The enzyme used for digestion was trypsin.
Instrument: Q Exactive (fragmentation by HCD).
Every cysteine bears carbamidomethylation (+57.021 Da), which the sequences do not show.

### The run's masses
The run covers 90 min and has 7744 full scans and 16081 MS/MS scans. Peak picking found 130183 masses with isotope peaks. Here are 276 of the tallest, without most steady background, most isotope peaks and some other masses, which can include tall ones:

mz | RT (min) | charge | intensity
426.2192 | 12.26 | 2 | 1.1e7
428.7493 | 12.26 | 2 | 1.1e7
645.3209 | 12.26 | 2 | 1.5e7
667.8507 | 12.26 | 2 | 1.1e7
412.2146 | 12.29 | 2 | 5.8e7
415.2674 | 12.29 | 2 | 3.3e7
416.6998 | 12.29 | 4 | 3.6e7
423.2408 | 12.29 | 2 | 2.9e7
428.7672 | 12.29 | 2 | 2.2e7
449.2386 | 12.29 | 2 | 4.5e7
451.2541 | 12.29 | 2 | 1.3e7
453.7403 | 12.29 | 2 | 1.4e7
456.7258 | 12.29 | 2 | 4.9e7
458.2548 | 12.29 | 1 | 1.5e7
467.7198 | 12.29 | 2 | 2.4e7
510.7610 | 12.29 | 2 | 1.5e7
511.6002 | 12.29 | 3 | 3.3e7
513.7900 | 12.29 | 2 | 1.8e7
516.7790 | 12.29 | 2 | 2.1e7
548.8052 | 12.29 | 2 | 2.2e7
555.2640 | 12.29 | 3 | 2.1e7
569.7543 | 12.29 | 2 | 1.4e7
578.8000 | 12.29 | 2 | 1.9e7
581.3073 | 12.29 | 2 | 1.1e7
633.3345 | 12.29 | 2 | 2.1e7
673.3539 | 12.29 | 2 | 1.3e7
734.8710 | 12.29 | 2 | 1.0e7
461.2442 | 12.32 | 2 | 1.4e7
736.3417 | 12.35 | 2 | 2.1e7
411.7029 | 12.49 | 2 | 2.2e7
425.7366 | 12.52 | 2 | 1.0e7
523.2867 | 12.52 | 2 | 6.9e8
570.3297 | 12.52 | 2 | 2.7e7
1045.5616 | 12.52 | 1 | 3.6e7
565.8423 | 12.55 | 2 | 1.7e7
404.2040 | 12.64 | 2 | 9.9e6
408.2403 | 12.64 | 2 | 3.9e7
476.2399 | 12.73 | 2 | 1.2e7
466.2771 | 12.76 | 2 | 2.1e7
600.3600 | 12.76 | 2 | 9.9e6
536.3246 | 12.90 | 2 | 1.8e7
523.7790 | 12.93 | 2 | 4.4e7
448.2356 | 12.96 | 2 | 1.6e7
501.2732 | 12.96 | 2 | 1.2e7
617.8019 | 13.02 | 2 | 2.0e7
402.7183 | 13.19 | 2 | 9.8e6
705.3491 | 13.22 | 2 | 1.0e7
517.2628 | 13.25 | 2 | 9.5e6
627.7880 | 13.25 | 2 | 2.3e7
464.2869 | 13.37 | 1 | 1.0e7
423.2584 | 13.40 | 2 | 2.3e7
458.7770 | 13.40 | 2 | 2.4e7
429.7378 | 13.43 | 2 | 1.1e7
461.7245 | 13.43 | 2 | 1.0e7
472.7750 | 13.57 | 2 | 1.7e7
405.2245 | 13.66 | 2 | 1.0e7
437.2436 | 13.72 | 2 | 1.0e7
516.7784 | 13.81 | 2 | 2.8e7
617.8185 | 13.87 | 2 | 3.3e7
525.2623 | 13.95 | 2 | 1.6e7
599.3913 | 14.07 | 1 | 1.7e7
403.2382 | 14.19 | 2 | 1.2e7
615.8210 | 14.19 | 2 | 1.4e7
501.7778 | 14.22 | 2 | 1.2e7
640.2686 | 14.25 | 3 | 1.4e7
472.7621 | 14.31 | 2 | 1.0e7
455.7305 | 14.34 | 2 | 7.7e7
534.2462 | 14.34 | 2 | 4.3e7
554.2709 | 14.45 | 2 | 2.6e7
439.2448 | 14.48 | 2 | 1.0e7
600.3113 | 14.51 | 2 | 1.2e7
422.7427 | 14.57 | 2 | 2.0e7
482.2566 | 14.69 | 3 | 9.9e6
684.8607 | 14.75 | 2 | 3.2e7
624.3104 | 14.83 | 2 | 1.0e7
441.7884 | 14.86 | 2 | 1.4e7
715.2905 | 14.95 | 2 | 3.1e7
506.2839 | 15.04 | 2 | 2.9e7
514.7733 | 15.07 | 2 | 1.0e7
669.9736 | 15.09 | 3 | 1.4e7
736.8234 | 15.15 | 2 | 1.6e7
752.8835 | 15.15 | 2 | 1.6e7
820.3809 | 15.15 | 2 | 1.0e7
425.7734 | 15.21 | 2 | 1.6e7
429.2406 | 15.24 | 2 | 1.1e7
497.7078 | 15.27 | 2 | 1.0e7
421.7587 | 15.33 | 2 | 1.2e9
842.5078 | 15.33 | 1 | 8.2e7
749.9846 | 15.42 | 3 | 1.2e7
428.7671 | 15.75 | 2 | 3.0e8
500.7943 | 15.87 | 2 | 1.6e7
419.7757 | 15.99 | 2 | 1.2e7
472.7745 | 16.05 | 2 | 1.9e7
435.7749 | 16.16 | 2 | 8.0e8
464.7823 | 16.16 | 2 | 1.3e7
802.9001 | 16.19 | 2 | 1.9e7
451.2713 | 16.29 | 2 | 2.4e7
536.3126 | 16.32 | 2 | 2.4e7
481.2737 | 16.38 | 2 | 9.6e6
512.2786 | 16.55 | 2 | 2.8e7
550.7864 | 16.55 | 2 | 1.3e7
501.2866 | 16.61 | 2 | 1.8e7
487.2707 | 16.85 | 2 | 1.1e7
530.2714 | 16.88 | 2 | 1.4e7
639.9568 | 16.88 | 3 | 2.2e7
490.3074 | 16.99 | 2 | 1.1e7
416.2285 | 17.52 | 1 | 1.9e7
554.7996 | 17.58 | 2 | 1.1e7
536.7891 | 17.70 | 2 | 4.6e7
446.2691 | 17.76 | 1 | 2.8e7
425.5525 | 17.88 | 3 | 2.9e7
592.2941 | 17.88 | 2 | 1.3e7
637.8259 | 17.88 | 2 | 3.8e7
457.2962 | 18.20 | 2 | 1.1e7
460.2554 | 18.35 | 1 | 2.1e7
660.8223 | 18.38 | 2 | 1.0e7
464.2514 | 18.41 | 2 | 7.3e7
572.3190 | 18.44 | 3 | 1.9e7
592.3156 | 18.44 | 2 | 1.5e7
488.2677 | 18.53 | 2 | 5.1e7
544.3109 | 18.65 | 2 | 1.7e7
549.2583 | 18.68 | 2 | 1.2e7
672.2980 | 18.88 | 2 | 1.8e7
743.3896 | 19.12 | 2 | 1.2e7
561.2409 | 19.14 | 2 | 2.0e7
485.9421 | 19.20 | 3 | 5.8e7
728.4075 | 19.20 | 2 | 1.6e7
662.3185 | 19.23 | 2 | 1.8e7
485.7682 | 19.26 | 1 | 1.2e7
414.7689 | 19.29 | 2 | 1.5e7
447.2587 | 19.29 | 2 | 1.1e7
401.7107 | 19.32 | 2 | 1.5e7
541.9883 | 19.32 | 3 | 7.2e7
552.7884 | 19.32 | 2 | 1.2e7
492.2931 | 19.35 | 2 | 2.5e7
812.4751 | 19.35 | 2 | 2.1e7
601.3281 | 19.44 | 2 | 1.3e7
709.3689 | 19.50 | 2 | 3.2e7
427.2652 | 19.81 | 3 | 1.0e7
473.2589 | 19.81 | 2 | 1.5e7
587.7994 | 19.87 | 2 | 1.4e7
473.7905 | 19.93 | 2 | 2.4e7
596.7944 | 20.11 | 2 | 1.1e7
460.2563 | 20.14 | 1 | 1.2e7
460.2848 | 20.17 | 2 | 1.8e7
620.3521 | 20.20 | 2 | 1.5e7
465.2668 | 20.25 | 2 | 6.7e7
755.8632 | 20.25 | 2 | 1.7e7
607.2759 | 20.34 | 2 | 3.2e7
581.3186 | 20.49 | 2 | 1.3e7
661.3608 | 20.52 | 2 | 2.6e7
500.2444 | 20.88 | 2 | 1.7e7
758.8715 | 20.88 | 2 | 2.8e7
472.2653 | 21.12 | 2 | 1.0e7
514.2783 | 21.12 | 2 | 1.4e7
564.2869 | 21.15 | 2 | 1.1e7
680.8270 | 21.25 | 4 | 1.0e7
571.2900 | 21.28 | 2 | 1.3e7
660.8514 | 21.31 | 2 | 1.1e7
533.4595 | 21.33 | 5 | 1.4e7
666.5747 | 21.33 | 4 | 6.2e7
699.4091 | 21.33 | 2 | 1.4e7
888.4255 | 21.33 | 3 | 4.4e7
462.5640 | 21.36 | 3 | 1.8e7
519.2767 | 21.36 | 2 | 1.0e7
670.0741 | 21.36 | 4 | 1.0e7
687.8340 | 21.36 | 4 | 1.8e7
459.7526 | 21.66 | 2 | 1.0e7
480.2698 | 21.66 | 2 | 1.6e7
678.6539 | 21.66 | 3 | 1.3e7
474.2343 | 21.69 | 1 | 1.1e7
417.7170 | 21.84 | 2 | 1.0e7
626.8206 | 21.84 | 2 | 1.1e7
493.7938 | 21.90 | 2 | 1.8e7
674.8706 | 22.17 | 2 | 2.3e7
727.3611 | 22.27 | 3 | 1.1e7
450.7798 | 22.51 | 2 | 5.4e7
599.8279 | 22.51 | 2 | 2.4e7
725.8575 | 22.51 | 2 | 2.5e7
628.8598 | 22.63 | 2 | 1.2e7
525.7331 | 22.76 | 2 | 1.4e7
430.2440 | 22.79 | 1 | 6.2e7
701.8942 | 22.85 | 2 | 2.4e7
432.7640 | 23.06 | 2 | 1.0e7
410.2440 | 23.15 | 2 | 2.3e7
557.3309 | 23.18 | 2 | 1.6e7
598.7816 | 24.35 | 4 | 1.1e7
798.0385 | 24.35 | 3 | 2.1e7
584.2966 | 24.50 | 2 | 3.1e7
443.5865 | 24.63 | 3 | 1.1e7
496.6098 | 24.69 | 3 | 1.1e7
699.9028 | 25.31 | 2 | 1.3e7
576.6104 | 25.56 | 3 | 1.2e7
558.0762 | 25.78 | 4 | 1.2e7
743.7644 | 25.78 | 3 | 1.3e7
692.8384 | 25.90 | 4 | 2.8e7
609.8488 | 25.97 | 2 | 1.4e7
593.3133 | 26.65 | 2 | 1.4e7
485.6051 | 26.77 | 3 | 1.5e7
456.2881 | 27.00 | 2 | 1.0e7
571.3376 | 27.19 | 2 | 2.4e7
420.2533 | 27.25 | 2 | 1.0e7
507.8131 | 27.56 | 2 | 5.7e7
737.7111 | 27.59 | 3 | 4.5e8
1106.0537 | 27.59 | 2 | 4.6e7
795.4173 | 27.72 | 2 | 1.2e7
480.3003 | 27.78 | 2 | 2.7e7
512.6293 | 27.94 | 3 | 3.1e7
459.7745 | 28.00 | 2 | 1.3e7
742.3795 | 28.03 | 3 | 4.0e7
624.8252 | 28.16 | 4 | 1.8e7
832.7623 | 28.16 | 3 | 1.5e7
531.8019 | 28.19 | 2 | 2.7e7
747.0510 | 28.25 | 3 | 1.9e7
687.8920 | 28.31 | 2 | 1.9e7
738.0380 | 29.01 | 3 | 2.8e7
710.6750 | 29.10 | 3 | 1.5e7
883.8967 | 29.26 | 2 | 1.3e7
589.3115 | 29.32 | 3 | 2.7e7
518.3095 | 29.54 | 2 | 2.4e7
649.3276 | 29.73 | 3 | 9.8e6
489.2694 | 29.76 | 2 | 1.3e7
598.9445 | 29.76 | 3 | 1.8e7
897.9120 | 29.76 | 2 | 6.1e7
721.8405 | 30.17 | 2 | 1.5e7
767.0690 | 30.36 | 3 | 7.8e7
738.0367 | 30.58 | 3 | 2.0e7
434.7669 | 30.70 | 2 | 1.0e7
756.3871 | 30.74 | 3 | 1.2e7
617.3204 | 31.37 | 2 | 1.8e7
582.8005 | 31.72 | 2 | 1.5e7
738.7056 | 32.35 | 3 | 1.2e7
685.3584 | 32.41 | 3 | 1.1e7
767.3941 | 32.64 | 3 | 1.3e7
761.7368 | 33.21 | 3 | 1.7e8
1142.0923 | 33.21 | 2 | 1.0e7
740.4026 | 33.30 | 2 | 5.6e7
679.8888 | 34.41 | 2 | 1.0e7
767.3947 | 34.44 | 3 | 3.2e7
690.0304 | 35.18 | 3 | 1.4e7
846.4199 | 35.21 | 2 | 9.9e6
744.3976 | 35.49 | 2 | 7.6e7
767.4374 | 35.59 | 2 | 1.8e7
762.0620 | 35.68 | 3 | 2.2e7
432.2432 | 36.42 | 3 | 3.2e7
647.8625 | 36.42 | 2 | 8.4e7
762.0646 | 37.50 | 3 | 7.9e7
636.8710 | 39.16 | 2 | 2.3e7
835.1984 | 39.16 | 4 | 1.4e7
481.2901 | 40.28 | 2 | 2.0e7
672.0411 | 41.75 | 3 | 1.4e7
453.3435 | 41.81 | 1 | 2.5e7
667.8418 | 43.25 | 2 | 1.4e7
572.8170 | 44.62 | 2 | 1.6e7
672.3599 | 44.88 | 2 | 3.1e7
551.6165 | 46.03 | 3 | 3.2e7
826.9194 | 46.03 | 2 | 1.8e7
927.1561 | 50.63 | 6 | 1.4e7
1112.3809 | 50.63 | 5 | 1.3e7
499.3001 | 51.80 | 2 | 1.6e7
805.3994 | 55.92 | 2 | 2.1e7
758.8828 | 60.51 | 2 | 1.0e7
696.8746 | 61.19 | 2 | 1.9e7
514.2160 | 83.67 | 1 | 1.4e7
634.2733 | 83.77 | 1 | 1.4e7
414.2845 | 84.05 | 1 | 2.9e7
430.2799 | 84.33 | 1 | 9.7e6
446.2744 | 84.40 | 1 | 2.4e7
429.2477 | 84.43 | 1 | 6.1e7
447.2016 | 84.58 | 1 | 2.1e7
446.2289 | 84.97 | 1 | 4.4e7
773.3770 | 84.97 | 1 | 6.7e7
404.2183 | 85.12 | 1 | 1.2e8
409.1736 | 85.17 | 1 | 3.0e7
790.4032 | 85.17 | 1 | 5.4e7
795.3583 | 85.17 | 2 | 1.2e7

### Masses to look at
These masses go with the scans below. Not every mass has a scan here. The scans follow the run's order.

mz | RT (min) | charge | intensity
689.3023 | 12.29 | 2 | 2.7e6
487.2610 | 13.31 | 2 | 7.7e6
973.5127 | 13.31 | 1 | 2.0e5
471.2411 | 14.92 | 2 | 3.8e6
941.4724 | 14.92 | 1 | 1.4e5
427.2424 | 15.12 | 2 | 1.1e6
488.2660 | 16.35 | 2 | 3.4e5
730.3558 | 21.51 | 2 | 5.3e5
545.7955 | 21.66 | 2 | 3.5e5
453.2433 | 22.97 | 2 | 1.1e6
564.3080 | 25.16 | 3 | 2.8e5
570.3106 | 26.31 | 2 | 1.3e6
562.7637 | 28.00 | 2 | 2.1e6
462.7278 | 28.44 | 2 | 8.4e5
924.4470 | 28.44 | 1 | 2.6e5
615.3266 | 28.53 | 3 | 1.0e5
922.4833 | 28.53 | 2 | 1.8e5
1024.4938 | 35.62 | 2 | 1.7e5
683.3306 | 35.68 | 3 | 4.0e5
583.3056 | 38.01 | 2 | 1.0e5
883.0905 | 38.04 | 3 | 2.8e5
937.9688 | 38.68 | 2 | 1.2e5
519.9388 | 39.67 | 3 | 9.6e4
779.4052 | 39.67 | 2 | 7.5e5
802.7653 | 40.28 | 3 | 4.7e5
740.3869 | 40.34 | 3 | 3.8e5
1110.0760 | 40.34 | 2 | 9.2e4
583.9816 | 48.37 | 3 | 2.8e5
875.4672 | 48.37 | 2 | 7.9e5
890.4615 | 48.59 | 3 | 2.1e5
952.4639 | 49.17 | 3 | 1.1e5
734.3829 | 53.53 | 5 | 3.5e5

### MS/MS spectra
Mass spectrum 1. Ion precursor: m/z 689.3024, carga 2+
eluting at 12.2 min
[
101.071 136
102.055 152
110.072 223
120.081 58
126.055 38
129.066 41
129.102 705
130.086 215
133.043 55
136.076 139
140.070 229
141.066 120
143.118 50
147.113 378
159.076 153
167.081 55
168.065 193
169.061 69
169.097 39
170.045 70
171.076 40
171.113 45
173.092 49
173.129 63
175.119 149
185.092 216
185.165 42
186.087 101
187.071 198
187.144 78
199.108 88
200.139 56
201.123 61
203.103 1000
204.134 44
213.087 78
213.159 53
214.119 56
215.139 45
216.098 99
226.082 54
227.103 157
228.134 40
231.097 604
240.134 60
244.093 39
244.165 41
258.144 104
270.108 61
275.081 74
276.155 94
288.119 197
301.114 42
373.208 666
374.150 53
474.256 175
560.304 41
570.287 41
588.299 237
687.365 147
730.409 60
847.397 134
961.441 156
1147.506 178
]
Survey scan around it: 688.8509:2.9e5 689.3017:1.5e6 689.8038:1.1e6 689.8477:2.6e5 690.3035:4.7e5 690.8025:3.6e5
Possible identities:
1. TEGENCVNTPEK: 0.99
Fragment ions:
y1: 147.113
y2: 276.155
y3: 373.208
y4: 474.256
y5: 588.299
y6: 687.365
y7: 847.397
y8: 961.441
y10: 1147.506
b2: 231.097
b3: 288.119
y1-18: 129.102
y1-17: 130.086
y2-18: 258.144
y5-18: 570.287
b2-18: 213.087
b3-18: 270.108
a2: 203.103
internal EG-28: 159.076
internal EG-18: 169.061
internal TP-28: 171.113
internal EG: 187.071
internal TP: 199.108
internal VN: 214.119
internal NT: 216.098
internal EN-18: 226.082
internal PE: 227.103
internal EN: 244.093
internal NC: 275.081
internal GEN: 301.114
internal NCV: 374.150
E immonium: 102.055
C(cam) immonium: 133.043

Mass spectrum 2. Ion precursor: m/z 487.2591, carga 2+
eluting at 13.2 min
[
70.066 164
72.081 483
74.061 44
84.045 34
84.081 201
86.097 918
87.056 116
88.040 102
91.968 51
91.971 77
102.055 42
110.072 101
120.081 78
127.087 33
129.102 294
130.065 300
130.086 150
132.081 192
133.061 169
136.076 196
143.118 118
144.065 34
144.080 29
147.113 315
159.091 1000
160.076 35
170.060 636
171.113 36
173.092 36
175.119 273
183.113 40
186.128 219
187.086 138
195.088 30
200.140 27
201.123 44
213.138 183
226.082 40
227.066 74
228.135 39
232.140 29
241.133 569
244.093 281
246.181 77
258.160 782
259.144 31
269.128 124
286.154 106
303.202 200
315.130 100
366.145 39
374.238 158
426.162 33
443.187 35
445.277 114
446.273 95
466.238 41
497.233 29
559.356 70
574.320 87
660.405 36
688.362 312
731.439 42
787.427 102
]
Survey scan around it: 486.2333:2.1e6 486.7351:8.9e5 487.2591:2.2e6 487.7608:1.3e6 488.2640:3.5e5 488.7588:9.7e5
Possible identities:
1. WVNEAAGVK: 0.99
Fragment ions:
y1: 147.113
y2: 246.181
y3: 303.202
y4: 374.238
y5: 445.277
y6: 574.320
y7: 688.362
y8: 787.427
b2: 286.154
y1-18: 129.102
y1-17: 130.086
a2: 258.160
internal AGV: 228.135
internal NEA: 315.130
V immonium: 72.081
E-18 immonium: 84.045
K-17 immonium: 84.081
N immonium: 87.056
E immonium: 102.055
W immonium: 159.091

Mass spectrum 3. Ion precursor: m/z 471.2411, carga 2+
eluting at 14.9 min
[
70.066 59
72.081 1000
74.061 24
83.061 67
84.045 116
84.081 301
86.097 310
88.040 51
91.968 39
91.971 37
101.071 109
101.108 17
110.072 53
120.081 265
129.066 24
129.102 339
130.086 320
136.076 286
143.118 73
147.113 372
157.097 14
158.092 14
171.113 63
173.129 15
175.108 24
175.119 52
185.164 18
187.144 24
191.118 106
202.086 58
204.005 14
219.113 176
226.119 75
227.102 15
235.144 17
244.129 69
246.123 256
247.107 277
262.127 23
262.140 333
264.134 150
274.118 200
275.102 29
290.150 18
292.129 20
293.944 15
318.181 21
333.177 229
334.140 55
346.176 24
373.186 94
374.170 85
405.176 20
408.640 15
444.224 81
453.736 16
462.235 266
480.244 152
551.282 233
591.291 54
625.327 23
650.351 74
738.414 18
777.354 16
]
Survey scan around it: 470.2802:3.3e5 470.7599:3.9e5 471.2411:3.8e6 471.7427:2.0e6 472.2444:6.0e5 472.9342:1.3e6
Possible identities:
1. QYVAFADK: 0.99
Fragment ions:
y1: 147.113
y2: 262.140
y3: 333.177
y4: 480.244
y5: 551.282
y6: 650.351
b2: 292.129
b4: 462.235
y1-18: 129.102
y1-17: 130.086
y2-18: 244.129
b2-18: 274.118
b2-17: 275.102
b3-18: 373.186
b3-17: 374.170
b4-18: 444.224
b5-18: 591.291
b7-18: 777.354
a1: 101.071
a2: 264.134
internal VA-28: 143.118
internal VA: 171.113
internal AF-28: 191.118
internal AF: 219.113
internal AFA: 290.150
internal VAF: 318.181
internal FAD: 334.140
internal AFAD: 405.176
V immonium: 72.081
Q-17 immonium: 84.045
K-17 immonium: 84.081
D immonium: 88.040
K immonium: 101.108
F immonium: 120.081
Y immonium: 136.076

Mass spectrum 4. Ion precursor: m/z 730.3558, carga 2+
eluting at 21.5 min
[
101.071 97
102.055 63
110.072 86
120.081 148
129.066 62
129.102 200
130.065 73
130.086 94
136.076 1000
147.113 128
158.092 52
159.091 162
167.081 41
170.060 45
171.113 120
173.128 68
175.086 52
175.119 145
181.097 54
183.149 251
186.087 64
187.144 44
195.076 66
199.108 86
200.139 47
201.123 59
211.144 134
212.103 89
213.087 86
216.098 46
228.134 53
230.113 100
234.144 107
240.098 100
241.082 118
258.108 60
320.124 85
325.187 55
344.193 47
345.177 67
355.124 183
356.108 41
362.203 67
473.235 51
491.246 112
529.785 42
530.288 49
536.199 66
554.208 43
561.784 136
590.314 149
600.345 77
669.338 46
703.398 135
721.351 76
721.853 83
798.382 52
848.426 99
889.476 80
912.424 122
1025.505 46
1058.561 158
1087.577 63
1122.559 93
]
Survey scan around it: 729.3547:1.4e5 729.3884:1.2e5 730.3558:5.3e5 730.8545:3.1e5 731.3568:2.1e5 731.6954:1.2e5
Possible identities:
1. SSYPLNEYM(+15.99)LAR: 0.85
Fragment ions:
y1: 175.119
y5: 669.338
y6: 798.382
y7: 912.424
y8: 1025.505
y9: 1122.559
y9^2: 561.784
y1-17: 158.092
y7-64: 848.426
y9-64: 1058.561
y9-64^2: 529.785
b3-18: 320.124
internal PLN: 325.187
E immonium: 102.055
Y immonium: 136.076
y9-64^2 iso1: 530.288

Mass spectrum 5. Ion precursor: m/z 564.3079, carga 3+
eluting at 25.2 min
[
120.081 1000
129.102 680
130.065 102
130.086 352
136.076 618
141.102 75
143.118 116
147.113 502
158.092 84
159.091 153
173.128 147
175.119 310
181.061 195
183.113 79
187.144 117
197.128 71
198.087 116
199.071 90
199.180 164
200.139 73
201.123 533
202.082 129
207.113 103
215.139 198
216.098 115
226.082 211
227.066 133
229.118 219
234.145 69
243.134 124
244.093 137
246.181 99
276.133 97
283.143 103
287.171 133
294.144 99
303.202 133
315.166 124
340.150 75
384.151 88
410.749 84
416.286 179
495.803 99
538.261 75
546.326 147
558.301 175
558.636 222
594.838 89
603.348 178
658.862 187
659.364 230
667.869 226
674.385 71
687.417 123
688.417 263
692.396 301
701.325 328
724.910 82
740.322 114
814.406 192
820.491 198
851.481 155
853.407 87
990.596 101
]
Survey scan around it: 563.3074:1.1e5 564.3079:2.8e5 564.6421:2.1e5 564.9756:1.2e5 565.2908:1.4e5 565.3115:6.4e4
Possible identities:
1. QDLENTGIKFELGVK: 0.99
Fragment ions:
y1: 147.113
y2: 246.181
y3: 303.202
y4: 416.286
y6: 692.396
y7: 820.491
y7^2: 410.749
y9: 990.596
y9^2: 495.803
y10^2: 546.326
y11^2: 603.348
y12^2: 667.869
b2: 244.093
y1-18: 129.102
y1-17: 130.086
y6-18: 674.385
y11-17^2: 594.838
y12-18^2: 658.862
b2-18: 226.082
b2-17: 227.066
b3-17: 340.150
b7-18: 740.322
b8-18: 853.407
a2: 216.098
prec-18^3: 558.301
internal DL-28: 201.123
internal LE-28: 215.139
internal DL: 229.118
internal LE: 243.134
F immonium: 120.081
prec-18^3 iso1: 558.636
y12-18^2 iso1: 659.364

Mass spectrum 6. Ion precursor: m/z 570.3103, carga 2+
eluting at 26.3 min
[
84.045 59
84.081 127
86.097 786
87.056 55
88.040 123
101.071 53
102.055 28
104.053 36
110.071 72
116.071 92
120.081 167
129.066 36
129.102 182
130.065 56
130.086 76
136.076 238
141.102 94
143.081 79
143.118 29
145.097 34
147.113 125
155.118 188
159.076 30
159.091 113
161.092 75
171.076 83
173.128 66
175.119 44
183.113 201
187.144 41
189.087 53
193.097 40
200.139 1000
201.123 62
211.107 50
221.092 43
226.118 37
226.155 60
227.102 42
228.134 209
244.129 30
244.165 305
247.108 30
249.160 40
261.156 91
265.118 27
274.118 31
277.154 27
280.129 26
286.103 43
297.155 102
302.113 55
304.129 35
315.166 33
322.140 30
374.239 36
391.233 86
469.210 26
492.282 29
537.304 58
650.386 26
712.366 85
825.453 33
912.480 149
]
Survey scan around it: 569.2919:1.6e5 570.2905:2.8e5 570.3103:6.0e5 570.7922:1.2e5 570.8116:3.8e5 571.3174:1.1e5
Possible identities:
1. NISLGYTFPK: 0.99
Fragment ions:
y1: 147.113
y2: 244.165
y3: 391.233
y4: 492.282
y6: 712.366
y7: 825.453
y8: 912.480
b2: 228.134
b3: 315.166
y1-18: 129.102
y1-17: 130.086
y2-18: 226.155
b2-17: 211.107
b3-18: 297.155
a1: 87.056
a2: 200.139
internal IS-28: 173.128
internal IS-18: 183.113
internal GY-28: 193.097
internal IS: 201.123
internal GY: 221.092
internal YT-18: 247.108
internal YT: 265.118
internal GYT-18: 304.129
internal GYT: 322.140
internal GYTF: 469.210
K-17 immonium: 84.081
L/I immonium: 86.097
F immonium: 120.081
Y immonium: 136.076

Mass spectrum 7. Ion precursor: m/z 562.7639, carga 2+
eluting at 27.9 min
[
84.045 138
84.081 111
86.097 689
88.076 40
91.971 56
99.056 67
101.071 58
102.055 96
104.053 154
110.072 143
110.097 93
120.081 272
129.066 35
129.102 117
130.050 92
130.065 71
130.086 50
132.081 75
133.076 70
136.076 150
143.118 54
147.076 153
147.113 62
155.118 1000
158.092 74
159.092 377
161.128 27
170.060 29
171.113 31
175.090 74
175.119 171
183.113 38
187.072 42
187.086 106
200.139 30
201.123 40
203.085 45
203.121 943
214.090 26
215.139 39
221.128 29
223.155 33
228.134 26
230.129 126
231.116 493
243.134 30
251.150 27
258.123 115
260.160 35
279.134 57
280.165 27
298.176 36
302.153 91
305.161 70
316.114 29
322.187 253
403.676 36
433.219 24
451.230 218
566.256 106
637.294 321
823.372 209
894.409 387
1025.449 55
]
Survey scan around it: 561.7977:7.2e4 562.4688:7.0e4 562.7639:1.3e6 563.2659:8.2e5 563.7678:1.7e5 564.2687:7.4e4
Possible identities:
1. VMAWADQ(+0.98)FR: 0.99
Fragment ions:
y1: 175.119
y2: 322.187
y3: 451.230
y4: 566.256
y5: 637.294
y6: 823.372
y7: 894.409
y8: 1025.449
b2: 231.116
b3: 302.153
y1-17: 158.092
y2-17: 305.161
y3-18: 433.219
y6-17^2: 403.676
a2: 203.121
internal MA-28: 175.090
internal AD: 187.072
internal MA: 203.085
internal AW-28: 230.129
internal AW: 258.123
internal ADQ(+0.98): 316.114
M immonium: 104.053
F immonium: 120.081
W immonium: 159.092

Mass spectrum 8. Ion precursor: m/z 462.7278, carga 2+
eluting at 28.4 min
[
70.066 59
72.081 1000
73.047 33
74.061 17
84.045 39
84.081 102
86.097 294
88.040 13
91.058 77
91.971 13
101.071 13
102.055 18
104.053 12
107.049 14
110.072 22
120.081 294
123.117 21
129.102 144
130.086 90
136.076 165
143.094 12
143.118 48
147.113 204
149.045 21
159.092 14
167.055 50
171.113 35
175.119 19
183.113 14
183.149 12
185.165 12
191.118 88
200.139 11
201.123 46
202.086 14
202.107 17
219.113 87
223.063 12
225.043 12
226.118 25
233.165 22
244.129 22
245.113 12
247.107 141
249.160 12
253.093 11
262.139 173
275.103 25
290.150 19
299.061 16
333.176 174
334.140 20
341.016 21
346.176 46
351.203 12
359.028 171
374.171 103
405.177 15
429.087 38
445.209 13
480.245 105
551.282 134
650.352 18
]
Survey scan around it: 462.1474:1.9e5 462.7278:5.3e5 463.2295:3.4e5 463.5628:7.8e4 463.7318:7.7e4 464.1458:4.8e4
Compared with scan 3, the neutral mass is about 17.03 Da lighter. Shared peaks include that scan's y1, y2, y3, y4, y5 and y6. Shifted by that mass: that scan's b2 to 275.103, b4 to 445.209.
Possible identities:
1. (-17.03)-QYVAFADK: 0.99
Fragment ions:
y1: 147.113
y2: 262.139
y3: 333.176
y4: 480.245
y5: 551.282
y6: 650.352
b2: 275.103
b3: 374.171
b4: 445.209
y1-18: 129.102
y1-17: 130.086
y2-18: 244.129
y2-17: 245.113
a1: 84.045
a2: 247.107
a3: 346.176
internal VA-28: 143.118
internal VA: 171.113
internal AF-28: 191.118
internal AF: 219.113
internal AFA: 290.150
internal FAD: 334.140
internal AFAD: 405.177
V immonium: 72.081
K-17 immonium: 84.081
D immonium: 88.040
Q immonium: 101.071
F immonium: 120.081
Y immonium: 136.076

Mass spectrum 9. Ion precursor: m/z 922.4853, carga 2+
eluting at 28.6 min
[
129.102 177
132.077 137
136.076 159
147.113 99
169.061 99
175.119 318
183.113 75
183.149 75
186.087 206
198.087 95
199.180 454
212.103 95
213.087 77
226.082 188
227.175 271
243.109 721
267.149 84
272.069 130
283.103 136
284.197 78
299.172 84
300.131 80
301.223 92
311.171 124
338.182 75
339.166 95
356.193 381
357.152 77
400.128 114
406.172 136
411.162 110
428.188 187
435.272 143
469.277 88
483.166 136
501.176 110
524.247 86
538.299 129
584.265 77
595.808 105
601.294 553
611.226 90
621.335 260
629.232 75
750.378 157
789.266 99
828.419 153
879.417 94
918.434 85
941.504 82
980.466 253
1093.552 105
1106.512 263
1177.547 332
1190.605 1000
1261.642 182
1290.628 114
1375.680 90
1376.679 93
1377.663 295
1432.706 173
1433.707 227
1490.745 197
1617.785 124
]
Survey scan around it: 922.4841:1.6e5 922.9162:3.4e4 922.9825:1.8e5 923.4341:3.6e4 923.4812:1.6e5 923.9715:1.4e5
Possible identities:
1. IIGQGNAPLTEEGEFIR: 0.99
Fragment ions:
y1: 175.119
y3: 435.272
y5: 621.335
y6: 750.378
y7: 879.417
y8: 980.466
y9: 1093.552
y10: 1190.605
y10^2: 595.808
y11: 1261.642
y12: 1375.680
y13: 1432.706
y15: 1617.785
b2: 227.175
b3: 284.197
b5: 469.277
a2: 199.180
internal GQG: 243.109
internal IGQ: 299.172
internal QGN: 300.131
internal IGQG: 356.193
internal GQGN: 357.152
y12 iso1: 1376.679
y13 iso1: 1433.707

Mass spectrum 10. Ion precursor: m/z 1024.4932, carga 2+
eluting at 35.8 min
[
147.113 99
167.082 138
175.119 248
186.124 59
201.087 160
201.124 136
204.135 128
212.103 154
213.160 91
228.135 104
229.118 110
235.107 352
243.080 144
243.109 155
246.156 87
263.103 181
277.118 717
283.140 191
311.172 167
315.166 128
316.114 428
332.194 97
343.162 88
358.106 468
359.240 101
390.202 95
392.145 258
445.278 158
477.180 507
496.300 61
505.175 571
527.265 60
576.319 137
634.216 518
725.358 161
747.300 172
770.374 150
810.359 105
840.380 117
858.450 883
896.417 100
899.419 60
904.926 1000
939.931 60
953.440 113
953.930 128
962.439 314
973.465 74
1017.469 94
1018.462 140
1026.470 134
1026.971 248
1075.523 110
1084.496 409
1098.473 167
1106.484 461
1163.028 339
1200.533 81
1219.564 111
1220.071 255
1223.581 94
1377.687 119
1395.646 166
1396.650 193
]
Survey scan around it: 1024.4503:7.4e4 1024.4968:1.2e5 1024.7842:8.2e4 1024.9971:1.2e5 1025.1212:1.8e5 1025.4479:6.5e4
Possible identities:
1. AEDLNQGVFTDPGQMLQGK: 0.99
Fragment ions:
y1: 147.113
y2: 204.135
y3: 332.194
y4: 445.278
y5: 576.319
y8: 858.450
y13: 1377.687
b2: 201.087
b3: 316.114
y2-18: 186.124
y3-17: 315.166
b8-17: 810.359

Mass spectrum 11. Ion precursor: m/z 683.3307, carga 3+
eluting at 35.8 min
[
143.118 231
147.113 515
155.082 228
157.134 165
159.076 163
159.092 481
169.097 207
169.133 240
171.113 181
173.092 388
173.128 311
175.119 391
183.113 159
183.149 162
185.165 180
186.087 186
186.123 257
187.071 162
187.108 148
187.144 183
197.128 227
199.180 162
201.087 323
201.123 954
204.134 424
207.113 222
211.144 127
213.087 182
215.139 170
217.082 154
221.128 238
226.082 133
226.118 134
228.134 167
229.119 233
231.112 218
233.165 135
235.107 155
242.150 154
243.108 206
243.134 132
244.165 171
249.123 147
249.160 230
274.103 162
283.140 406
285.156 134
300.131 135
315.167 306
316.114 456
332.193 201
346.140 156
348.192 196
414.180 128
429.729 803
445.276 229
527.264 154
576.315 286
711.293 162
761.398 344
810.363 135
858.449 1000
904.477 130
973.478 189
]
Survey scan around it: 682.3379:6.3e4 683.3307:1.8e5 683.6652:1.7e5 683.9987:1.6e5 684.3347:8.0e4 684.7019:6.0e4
Same neutral mass as scan 10, in a different charge state and at about the same time. Recurring here: that scan's b2, b3, y1, y2, y3, y4, y5 and y8.
Possible identities:
1. AEDLNQGVFTDPGQMLQGK: 0.99
Fragment ions:
y1: 147.113
y2: 204.134
y3: 332.193
y4: 445.276
y5: 576.315
y7: 761.398
y8: 858.449
y8^2: 429.729
y9: 973.478
b2: 201.087
b3: 316.114
y2-18: 186.123
y2-17: 187.108
y3-17: 315.167
b7-17: 711.293
b8-17: 810.363
a2: 173.092
internal PGQ: 283.140
internal QGV: 285.156
internal NQG: 300.131
internal VFT: 348.192
internal PGQM: 414.180
internal PGQML: 527.264

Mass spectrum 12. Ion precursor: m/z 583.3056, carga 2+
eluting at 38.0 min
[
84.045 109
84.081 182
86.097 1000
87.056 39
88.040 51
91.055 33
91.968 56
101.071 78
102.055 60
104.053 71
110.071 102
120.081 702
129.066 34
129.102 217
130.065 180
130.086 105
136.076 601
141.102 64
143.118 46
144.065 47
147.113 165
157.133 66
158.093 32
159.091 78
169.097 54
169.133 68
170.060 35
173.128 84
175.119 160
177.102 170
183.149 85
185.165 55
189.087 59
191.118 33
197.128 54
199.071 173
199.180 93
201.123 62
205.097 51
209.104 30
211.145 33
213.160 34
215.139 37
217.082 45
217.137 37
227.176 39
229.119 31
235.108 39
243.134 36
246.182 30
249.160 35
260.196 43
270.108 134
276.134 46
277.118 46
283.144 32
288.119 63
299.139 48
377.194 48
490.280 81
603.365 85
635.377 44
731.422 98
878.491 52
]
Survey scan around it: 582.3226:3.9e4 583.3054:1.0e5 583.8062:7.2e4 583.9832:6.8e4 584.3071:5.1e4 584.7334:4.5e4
Possible identities:
1. DTAFQILAMR: 0.99
Fragment ions:
y1: 175.119
y3: 377.194
y4: 490.280
y5: 603.365
y6: 731.422
y7: 878.491
b2: 217.082
b3: 288.119
y1-17: 158.093
b2-18: 199.071
b3-18: 270.108
a1: 88.040
a2: 189.087
internal IL-28: 199.180
internal IL: 227.176
internal FQ: 276.134
Q-17 immonium: 84.045
L/I immonium: 86.097
Q immonium: 101.071
M immonium: 104.053
F immonium: 120.081

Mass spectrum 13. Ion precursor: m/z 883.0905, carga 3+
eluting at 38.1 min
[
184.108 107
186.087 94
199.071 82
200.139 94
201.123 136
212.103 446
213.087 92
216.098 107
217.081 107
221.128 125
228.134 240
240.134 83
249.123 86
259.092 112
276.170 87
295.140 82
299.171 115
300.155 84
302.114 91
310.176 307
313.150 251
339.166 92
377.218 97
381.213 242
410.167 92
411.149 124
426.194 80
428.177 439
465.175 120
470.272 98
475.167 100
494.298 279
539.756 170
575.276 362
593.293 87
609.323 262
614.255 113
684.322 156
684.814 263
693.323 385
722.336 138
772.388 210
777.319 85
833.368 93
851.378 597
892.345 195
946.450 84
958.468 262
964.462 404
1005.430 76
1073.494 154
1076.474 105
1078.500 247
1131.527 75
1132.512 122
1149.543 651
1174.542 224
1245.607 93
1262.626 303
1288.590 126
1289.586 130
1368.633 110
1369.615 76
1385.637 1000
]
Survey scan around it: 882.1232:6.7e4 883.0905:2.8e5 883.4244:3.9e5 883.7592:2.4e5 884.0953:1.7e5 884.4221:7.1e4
Possible identities:
1. KFTSEEEINALPNTDWYDLAYK: 0.99
Fragment ions:
y2: 310.176
y3: 381.213
y4: 494.298
y5: 609.323
y6: 772.388
y7: 958.468
y8: 1073.494
y9: 1174.542
y10: 1288.590
y11: 1385.637
y11^2: 693.323
b2: 276.170
b3: 377.218
b5: 593.293
b6: 722.336
b7: 851.378
b7^2: 426.194
b8: 964.462
b9: 1078.500
b9^2: 539.756
b10: 1149.543
b10^2: 575.276
b11: 1262.626
y11-18^2: 684.322
y11-17^2: 684.814
b7-18: 833.368
b8-18: 946.450
b10-18: 1131.527
b10-17: 1132.512
b11-17: 1245.607
internal PN-28: 184.108
internal NA: 186.087
internal SE-18: 199.071
internal IN-28: 200.139
internal PN: 212.103
internal NT: 216.098
internal SE: 217.081
internal FT-28: 221.128
internal IN: 228.134
internal FT: 249.123
internal EE: 259.092
internal PNT-18: 295.140
internal INA: 299.171
internal DLA: 300.155
internal DW: 302.114
internal PNT: 313.150
internal PNTD: 428.177
internal DWY: 465.175
internal SEEE: 475.167
internal PNTDW: 614.255
internal PNTDWY: 777.319
y10 iso1: 1289.586

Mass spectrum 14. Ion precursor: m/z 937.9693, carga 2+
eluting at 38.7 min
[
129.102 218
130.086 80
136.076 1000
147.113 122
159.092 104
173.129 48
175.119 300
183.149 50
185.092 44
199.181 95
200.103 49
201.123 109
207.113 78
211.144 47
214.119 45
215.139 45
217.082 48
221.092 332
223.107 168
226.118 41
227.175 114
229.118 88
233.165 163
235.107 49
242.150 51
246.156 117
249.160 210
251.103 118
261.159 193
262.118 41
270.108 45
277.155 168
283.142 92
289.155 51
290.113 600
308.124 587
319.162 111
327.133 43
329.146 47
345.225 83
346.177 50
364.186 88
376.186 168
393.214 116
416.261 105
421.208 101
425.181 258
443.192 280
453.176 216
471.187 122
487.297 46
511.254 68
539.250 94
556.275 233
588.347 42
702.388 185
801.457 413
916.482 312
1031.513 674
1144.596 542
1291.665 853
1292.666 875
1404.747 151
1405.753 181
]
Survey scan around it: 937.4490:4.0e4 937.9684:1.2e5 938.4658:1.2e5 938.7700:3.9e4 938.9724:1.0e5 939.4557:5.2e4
Possible identities: unknown

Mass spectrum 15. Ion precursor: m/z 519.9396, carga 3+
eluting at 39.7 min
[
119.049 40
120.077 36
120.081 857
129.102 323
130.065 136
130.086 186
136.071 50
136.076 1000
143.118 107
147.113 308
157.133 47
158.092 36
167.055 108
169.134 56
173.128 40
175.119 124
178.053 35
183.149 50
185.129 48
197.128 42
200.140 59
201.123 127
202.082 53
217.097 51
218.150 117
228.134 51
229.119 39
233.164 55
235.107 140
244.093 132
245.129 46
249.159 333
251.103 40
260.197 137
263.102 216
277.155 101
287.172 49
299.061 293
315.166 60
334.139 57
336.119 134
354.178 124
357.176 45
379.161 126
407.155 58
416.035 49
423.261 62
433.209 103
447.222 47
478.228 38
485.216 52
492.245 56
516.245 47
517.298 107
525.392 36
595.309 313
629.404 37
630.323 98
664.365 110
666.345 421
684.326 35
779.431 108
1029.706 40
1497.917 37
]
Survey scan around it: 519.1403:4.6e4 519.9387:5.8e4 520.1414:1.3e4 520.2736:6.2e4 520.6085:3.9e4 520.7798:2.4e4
Possible identities:
1. IYSGGLGMLAGDYLK: 0.99
Fragment ions:
y1: 147.113
y2: 260.197
y3: 423.261
y5: 595.309
y6: 666.345
y7: 779.431
b2: 277.155
b5: 478.228
y1-18: 129.102
y1-17: 130.086
y8-17^2: 447.222
b7-18: 630.323
a2: 249.159
internal SGG: 202.082
internal GGL: 228.134
internal AGD: 244.093
internal SGGL: 315.166
internal GDY: 336.119
internal LAGD: 357.176
internal AGDY: 407.155
Y immonium: 136.076

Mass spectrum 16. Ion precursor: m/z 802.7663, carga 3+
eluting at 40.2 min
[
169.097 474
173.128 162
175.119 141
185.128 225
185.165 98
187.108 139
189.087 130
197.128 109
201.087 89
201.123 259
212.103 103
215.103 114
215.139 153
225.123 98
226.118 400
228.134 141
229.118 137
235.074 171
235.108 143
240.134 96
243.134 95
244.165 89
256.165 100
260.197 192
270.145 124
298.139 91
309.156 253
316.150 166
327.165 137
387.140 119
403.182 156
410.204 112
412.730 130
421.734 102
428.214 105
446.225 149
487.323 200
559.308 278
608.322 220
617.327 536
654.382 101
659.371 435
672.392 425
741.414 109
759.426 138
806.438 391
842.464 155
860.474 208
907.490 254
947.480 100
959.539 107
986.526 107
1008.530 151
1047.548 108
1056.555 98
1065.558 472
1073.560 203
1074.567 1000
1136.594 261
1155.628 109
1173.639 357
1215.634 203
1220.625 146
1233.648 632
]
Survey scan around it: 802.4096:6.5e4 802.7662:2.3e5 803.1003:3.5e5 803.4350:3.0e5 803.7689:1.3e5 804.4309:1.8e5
Possible identities:
1. KTTDLLSTVDVPAGTTFGDNLLK: 0.99
Fragment ions:
y2: 260.197
y4: 487.323
y4^2: 244.165
y6: 659.371
y7: 806.438
y8: 907.490
y9: 1008.530
y10: 1065.558
y11: 1136.594
y12: 1233.648
y12^2: 617.327
b4: 446.225
b5: 559.308
b6: 672.392
b7: 759.426
b8: 860.474
b9: 959.539
b10: 1074.567
b11: 1173.639
y10-18: 1047.548
y12-18: 1215.634
y12-18^2: 608.322
b4-18: 428.214
b4-17^2: 215.103
b6-18: 654.382
b7-18: 741.414
b8-18: 842.464
b8-18^2: 421.734
b10-18: 1056.555
b11-18: 1155.628
internal PA: 169.097
internal LS-28: 173.128
internal ST: 189.087
internal VP: 197.128
internal LS: 201.123
internal PAG: 226.118
internal NL: 228.134
internal DL: 229.118
internal TVD-18: 298.139
internal TVD: 316.150
internal PAGT: 327.165
internal STVD: 403.182

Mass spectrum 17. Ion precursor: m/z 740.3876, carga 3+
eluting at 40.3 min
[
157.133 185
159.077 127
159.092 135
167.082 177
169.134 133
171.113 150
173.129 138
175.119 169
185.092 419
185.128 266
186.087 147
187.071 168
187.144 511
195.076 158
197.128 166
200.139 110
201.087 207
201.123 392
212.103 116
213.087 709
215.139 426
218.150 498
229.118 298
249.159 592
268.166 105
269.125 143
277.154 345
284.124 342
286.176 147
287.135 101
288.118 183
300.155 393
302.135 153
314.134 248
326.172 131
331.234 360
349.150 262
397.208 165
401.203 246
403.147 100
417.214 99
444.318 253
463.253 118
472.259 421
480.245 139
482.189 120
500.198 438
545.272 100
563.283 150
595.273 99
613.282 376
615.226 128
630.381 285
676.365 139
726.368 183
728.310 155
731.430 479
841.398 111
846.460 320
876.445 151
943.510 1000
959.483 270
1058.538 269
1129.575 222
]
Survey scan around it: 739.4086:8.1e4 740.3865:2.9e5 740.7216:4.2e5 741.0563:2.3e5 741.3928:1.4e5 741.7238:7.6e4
Possible identities:
1. LYGQTLAETLADPDTGEIIAK: 0.99
Fragment ions:
y2: 218.150
y3: 331.234
y4: 444.318
y6: 630.381
y7: 731.430
y8: 846.460
y9: 943.510
y9^2: 472.259
y10: 1058.538
y11: 1129.575
b2: 277.154
b5: 563.283
b6: 676.365
b8: 876.445
y2-18: 200.139
y2-17: 201.123
y9-18^2: 463.253
b5-18: 545.272
b9-18: 959.483
a2: 249.159
internal LA-28: 157.133
internal TG: 159.077
internal DP-28: 185.092
internal LA: 185.128
internal GQ: 186.087
internal AD: 187.071
internal TL-28: 187.144
internal TL-18: 197.128
internal AE: 201.087
internal DP: 213.087
internal TL: 215.139
internal TLA-18: 268.166
internal GQT-18: 269.125
internal ADP: 284.124
internal TLA: 286.176
internal GQT: 287.135
internal TGE: 288.118
internal LAD: 300.155
internal AET: 302.135
internal PDT: 314.134
internal YGQ: 349.150
internal LADP: 397.208
internal TLAD: 401.203
internal DTGE: 403.147
internal PDTGE: 500.198
internal PDTGEI: 613.282

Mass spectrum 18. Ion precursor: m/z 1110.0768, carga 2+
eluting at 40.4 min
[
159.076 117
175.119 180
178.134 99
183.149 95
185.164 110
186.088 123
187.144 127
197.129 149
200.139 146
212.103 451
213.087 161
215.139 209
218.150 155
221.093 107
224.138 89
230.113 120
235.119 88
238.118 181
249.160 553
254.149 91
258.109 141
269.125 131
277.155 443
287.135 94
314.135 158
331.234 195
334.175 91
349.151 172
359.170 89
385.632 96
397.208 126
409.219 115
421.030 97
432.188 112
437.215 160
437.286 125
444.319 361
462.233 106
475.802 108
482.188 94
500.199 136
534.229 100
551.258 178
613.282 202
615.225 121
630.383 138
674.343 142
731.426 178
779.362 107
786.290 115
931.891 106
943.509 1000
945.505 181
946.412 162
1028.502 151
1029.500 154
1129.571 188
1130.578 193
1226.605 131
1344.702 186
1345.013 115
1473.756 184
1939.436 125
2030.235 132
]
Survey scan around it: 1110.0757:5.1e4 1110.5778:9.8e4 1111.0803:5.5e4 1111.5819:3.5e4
Same neutral mass as scan 17, in a different charge state and at about the same time. The peaks in common include that scan's b2, y2, y3, y4, y6, y7, y9 and y11.
Possible identities:
1. LYGQTLAETLADPDTGEIIAK: 0.99
Fragment ions:
y2: 218.150
y3: 331.234
y4: 444.319
y6: 630.383
y7: 731.426
y9: 943.509
y11: 1129.571
b2: 277.155
b3: 334.175
b4: 462.233
y2-18: 200.139
a2: 249.160
internal GQT-18: 269.125
internal GQT: 287.135
internal PDT: 314.135
internal YGQ: 349.151
internal LADP: 397.208
internal PDTGE: 500.199
internal PDTGEI: 613.282
y11 iso1: 1130.578

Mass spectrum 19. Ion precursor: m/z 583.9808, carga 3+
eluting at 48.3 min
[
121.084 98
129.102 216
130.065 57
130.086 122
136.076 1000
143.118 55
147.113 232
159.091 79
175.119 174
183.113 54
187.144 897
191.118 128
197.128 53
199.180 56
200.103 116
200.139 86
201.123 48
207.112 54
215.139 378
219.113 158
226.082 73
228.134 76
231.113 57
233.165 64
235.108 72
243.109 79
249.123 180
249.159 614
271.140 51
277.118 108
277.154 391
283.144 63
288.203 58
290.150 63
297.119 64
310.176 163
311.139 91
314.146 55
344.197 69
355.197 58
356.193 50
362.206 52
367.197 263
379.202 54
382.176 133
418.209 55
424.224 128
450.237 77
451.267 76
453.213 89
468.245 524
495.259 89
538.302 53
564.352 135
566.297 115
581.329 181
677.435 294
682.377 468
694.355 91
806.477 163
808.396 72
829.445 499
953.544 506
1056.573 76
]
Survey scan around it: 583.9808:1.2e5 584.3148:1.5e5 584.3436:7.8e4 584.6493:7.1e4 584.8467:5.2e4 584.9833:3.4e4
Possible identities:
1. LYFAAQNLFTITGYK: 0.99
Fragment ions:
y1: 147.113
y2: 310.176
y3: 367.197
y4: 468.245
y5: 581.329
y6: 682.377
y7: 829.445
y9: 1056.573
b2: 277.154
b3: 424.224
b4: 495.259
b5: 566.297
b6: 694.355
b7: 808.396
y1-18: 129.102
y1-17: 130.086
y4-18: 450.237
a2: 249.159
a5: 538.302
internal TI-28: 187.144
internal FA-28: 191.118
internal TI-18: 197.128
internal AQ: 200.103
internal NL-28: 200.139
internal TI: 215.139
internal FA: 219.113
internal NL: 228.134
internal FT-18: 231.113
internal QN: 243.109
internal FT: 249.123
internal AAQ: 271.140
internal YF-28: 283.144
internal FAA: 290.150
internal YF: 311.139
internal AQN: 314.146
internal LFT-18: 344.197
internal QNL: 356.193
internal LFT: 362.206
internal YFA: 382.176
internal FAAQ: 418.209
internal YFAA: 453.213
Y immonium: 136.076

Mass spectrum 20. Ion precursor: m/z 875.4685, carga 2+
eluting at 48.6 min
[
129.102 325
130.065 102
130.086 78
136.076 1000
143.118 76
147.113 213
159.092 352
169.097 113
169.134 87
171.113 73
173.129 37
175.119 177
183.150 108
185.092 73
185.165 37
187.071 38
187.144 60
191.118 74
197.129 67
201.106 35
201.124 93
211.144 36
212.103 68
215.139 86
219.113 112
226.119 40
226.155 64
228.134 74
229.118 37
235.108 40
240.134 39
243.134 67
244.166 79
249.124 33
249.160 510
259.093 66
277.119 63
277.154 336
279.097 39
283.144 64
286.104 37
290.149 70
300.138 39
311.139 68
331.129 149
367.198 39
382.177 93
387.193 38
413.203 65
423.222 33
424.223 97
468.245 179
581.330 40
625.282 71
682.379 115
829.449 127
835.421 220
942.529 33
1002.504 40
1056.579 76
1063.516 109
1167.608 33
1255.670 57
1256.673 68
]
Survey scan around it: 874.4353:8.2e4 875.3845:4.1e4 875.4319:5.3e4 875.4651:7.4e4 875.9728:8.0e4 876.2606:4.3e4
Same neutral mass as scan 19, at another charge and at about the same time. Shared peaks include that scan's b3, y1, y3, y4, y5, y6, y7 and y9.
Possible identities:
1. LYFAAQNLFTITGYK: 0.99
Fragment ions:
y1: 147.113
y3: 367.198
y4: 468.245
y5: 581.330
y6: 682.379
y7: 829.449
y8: 942.529
y9: 1056.579
y11: 1255.670
b2: 277.154
b3: 424.223
y1-18: 129.102
y1-17: 130.086
y10-17: 1167.608
a2: 249.160
internal TI-28: 187.144
internal FA-28: 191.118
internal TI-18: 197.129
internal TI: 215.139
internal FA: 219.113
internal NL: 228.134
internal FT: 249.124
internal YF-28: 283.144
internal FAA: 290.149
internal YF: 311.139
internal YFA: 382.177
Y immonium: 136.076
y11 iso1: 1256.673

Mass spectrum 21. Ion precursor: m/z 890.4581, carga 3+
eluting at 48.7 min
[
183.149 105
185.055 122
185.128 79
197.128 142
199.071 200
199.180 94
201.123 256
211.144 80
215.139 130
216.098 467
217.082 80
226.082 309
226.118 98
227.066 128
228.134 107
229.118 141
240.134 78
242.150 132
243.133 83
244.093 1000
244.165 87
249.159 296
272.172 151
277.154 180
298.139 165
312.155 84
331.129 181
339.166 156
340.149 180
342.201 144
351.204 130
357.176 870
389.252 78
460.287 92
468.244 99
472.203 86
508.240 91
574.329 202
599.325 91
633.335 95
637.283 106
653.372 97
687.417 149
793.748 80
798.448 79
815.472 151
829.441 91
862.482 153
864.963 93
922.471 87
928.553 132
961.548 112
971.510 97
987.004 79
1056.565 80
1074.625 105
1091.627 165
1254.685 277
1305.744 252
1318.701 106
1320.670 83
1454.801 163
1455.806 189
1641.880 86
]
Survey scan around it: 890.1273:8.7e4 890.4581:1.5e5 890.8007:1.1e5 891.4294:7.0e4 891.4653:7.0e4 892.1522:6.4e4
Possible identities:
1. NELLDIQDSWSLYYLQLNANKK as its M+1 isotope: 0.50
2. NELLDIQ(+0.98)DSWSLYYLQLNANKK: 0.10
Fragment ions under the best match:
y3: 389.252
y4: 460.287
y5: 574.329
y6: 687.417
y7: 815.472
y8: 928.553
y9: 1091.627
y10: 1254.685
y12: 1454.801
b2: 244.093
b3: 357.176
y7-17: 798.448
b2-18: 226.082
b2-17: 227.066
b3-18: 339.166
b3-17: 340.149
a2: 216.098
internal SL: 201.123
internal EL-28: 215.139
internal LN: 228.134
internal LD: 229.118
internal IQ: 242.150
internal EL: 243.133
internal LY-28: 249.159
internal LY: 277.154
internal LLD: 342.201
internal DIQD: 472.203
y12 iso1: 1455.806

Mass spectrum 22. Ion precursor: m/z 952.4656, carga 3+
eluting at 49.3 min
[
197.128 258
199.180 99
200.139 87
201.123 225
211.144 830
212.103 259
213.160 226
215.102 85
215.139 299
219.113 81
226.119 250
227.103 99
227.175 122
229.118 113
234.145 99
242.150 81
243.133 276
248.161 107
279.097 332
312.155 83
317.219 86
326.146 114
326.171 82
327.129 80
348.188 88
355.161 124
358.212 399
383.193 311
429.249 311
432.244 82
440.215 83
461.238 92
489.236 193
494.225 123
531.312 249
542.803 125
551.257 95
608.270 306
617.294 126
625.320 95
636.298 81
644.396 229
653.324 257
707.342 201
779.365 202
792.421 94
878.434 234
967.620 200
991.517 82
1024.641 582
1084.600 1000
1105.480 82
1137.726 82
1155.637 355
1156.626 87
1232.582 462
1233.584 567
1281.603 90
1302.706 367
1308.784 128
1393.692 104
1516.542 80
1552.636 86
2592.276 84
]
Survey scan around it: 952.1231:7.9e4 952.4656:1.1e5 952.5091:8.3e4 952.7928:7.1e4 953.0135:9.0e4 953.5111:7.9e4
Possible identities:
1. VLDPNNPQECLVLEPGLDEIMENSK as its M+2 isotope: 0.90
Fragment ions:
y2: 234.145
y3: 348.188
y5: 608.270
y11: 1232.582
b2: 213.160
b6: 653.324
b8: 878.434
b6-17: 636.298
y11 iso1: 1233.584

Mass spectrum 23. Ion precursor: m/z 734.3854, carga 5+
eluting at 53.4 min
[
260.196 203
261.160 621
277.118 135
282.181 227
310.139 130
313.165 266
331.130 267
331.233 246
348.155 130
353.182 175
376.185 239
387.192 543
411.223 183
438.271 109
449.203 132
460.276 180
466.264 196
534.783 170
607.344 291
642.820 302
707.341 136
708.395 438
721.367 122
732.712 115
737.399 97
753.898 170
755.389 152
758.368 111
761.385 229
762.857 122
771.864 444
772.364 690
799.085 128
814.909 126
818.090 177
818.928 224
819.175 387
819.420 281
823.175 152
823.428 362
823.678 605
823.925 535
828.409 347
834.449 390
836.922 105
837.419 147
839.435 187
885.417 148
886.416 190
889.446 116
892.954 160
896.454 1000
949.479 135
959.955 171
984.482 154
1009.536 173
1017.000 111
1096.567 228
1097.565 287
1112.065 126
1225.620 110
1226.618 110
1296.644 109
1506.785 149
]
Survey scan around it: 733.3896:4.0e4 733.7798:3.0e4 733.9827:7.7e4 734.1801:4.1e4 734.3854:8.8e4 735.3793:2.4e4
Possible identities:
1. FLDPPLHEFLPHTDEEIKPLAESLGMTFEALK as its M+3 isotope: 0.99
Fragment ions:
y2: 260.196
y3: 331.233
y4: 460.276
y5: 607.344
y6: 708.395
y7: 839.435
y8: 896.454
y9: 1009.536
y11: 1225.620
y12: 1296.644
y14: 1506.785
y14^2: 753.898
y22^3: 819.420
b2: 261.160
b3: 376.185
b8: 949.479
internal PLA: 282.181
internal DPP: 310.139
internal FEA: 348.155
internal PLAE: 411.223
internal TFEA: 449.203
internal PPLHEF: 721.367
internal PLHEFL: 737.399
y11 iso1: 1226.618

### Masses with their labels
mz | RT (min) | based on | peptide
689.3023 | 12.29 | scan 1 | TEGENCVNTPEK
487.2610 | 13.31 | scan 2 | WVNEAAGVK
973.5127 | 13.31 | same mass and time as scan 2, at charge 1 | WVNEAAGVK
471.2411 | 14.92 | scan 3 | QYVAFADK
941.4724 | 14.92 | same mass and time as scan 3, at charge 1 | QYVAFADK
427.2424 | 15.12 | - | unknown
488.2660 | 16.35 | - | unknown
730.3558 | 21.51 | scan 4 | SSYPLNEYM(+15.99)LAR
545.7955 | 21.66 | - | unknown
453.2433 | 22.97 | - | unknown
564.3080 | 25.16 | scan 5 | QDLENTGIKFELGVK
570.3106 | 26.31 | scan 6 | NISLGYTFPK
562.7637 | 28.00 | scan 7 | VMAWADQ(+0.98)FR
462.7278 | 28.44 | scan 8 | (-17.03)-QYVAFADK
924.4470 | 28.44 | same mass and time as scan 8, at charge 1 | (-17.03)-QYVAFADK
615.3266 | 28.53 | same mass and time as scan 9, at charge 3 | IIGQGNAPLTEEGEFIR
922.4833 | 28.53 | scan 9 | IIGQGNAPLTEEGEFIR
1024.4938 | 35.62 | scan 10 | AEDLNQGVFTDPGQMLQGK
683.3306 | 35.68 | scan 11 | AEDLNQGVFTDPGQMLQGK
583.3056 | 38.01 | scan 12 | DTAFQILAMR
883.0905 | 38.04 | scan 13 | KFTSEEEINALPNTDWYDLAYK
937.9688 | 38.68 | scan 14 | unknown
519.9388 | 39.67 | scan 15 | IYSGGLGMLAGDYLK
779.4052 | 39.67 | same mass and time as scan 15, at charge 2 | IYSGGLGMLAGDYLK
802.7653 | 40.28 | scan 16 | KTTDLLSTVDVPAGTTFGDNLLK
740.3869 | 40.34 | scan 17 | LYGQTLAETLADPDTGEIIAK
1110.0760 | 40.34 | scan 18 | LYGQTLAETLADPDTGEIIAK
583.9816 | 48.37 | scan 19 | LYFAAQNLFTITGYK
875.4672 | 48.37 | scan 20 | LYFAAQNLFTITGYK
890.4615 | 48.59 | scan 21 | NELLDIQDSWSLYYLQLNANKK as its M+1 isotope (uncertain)
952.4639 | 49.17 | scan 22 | VLDPNNPQECLVLEPGLDEIMENSK as its M+2 isotope
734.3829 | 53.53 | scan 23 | FLDPPLHEFLPHTDEEIKPLAESLGMTFEALK as its M+3 isotope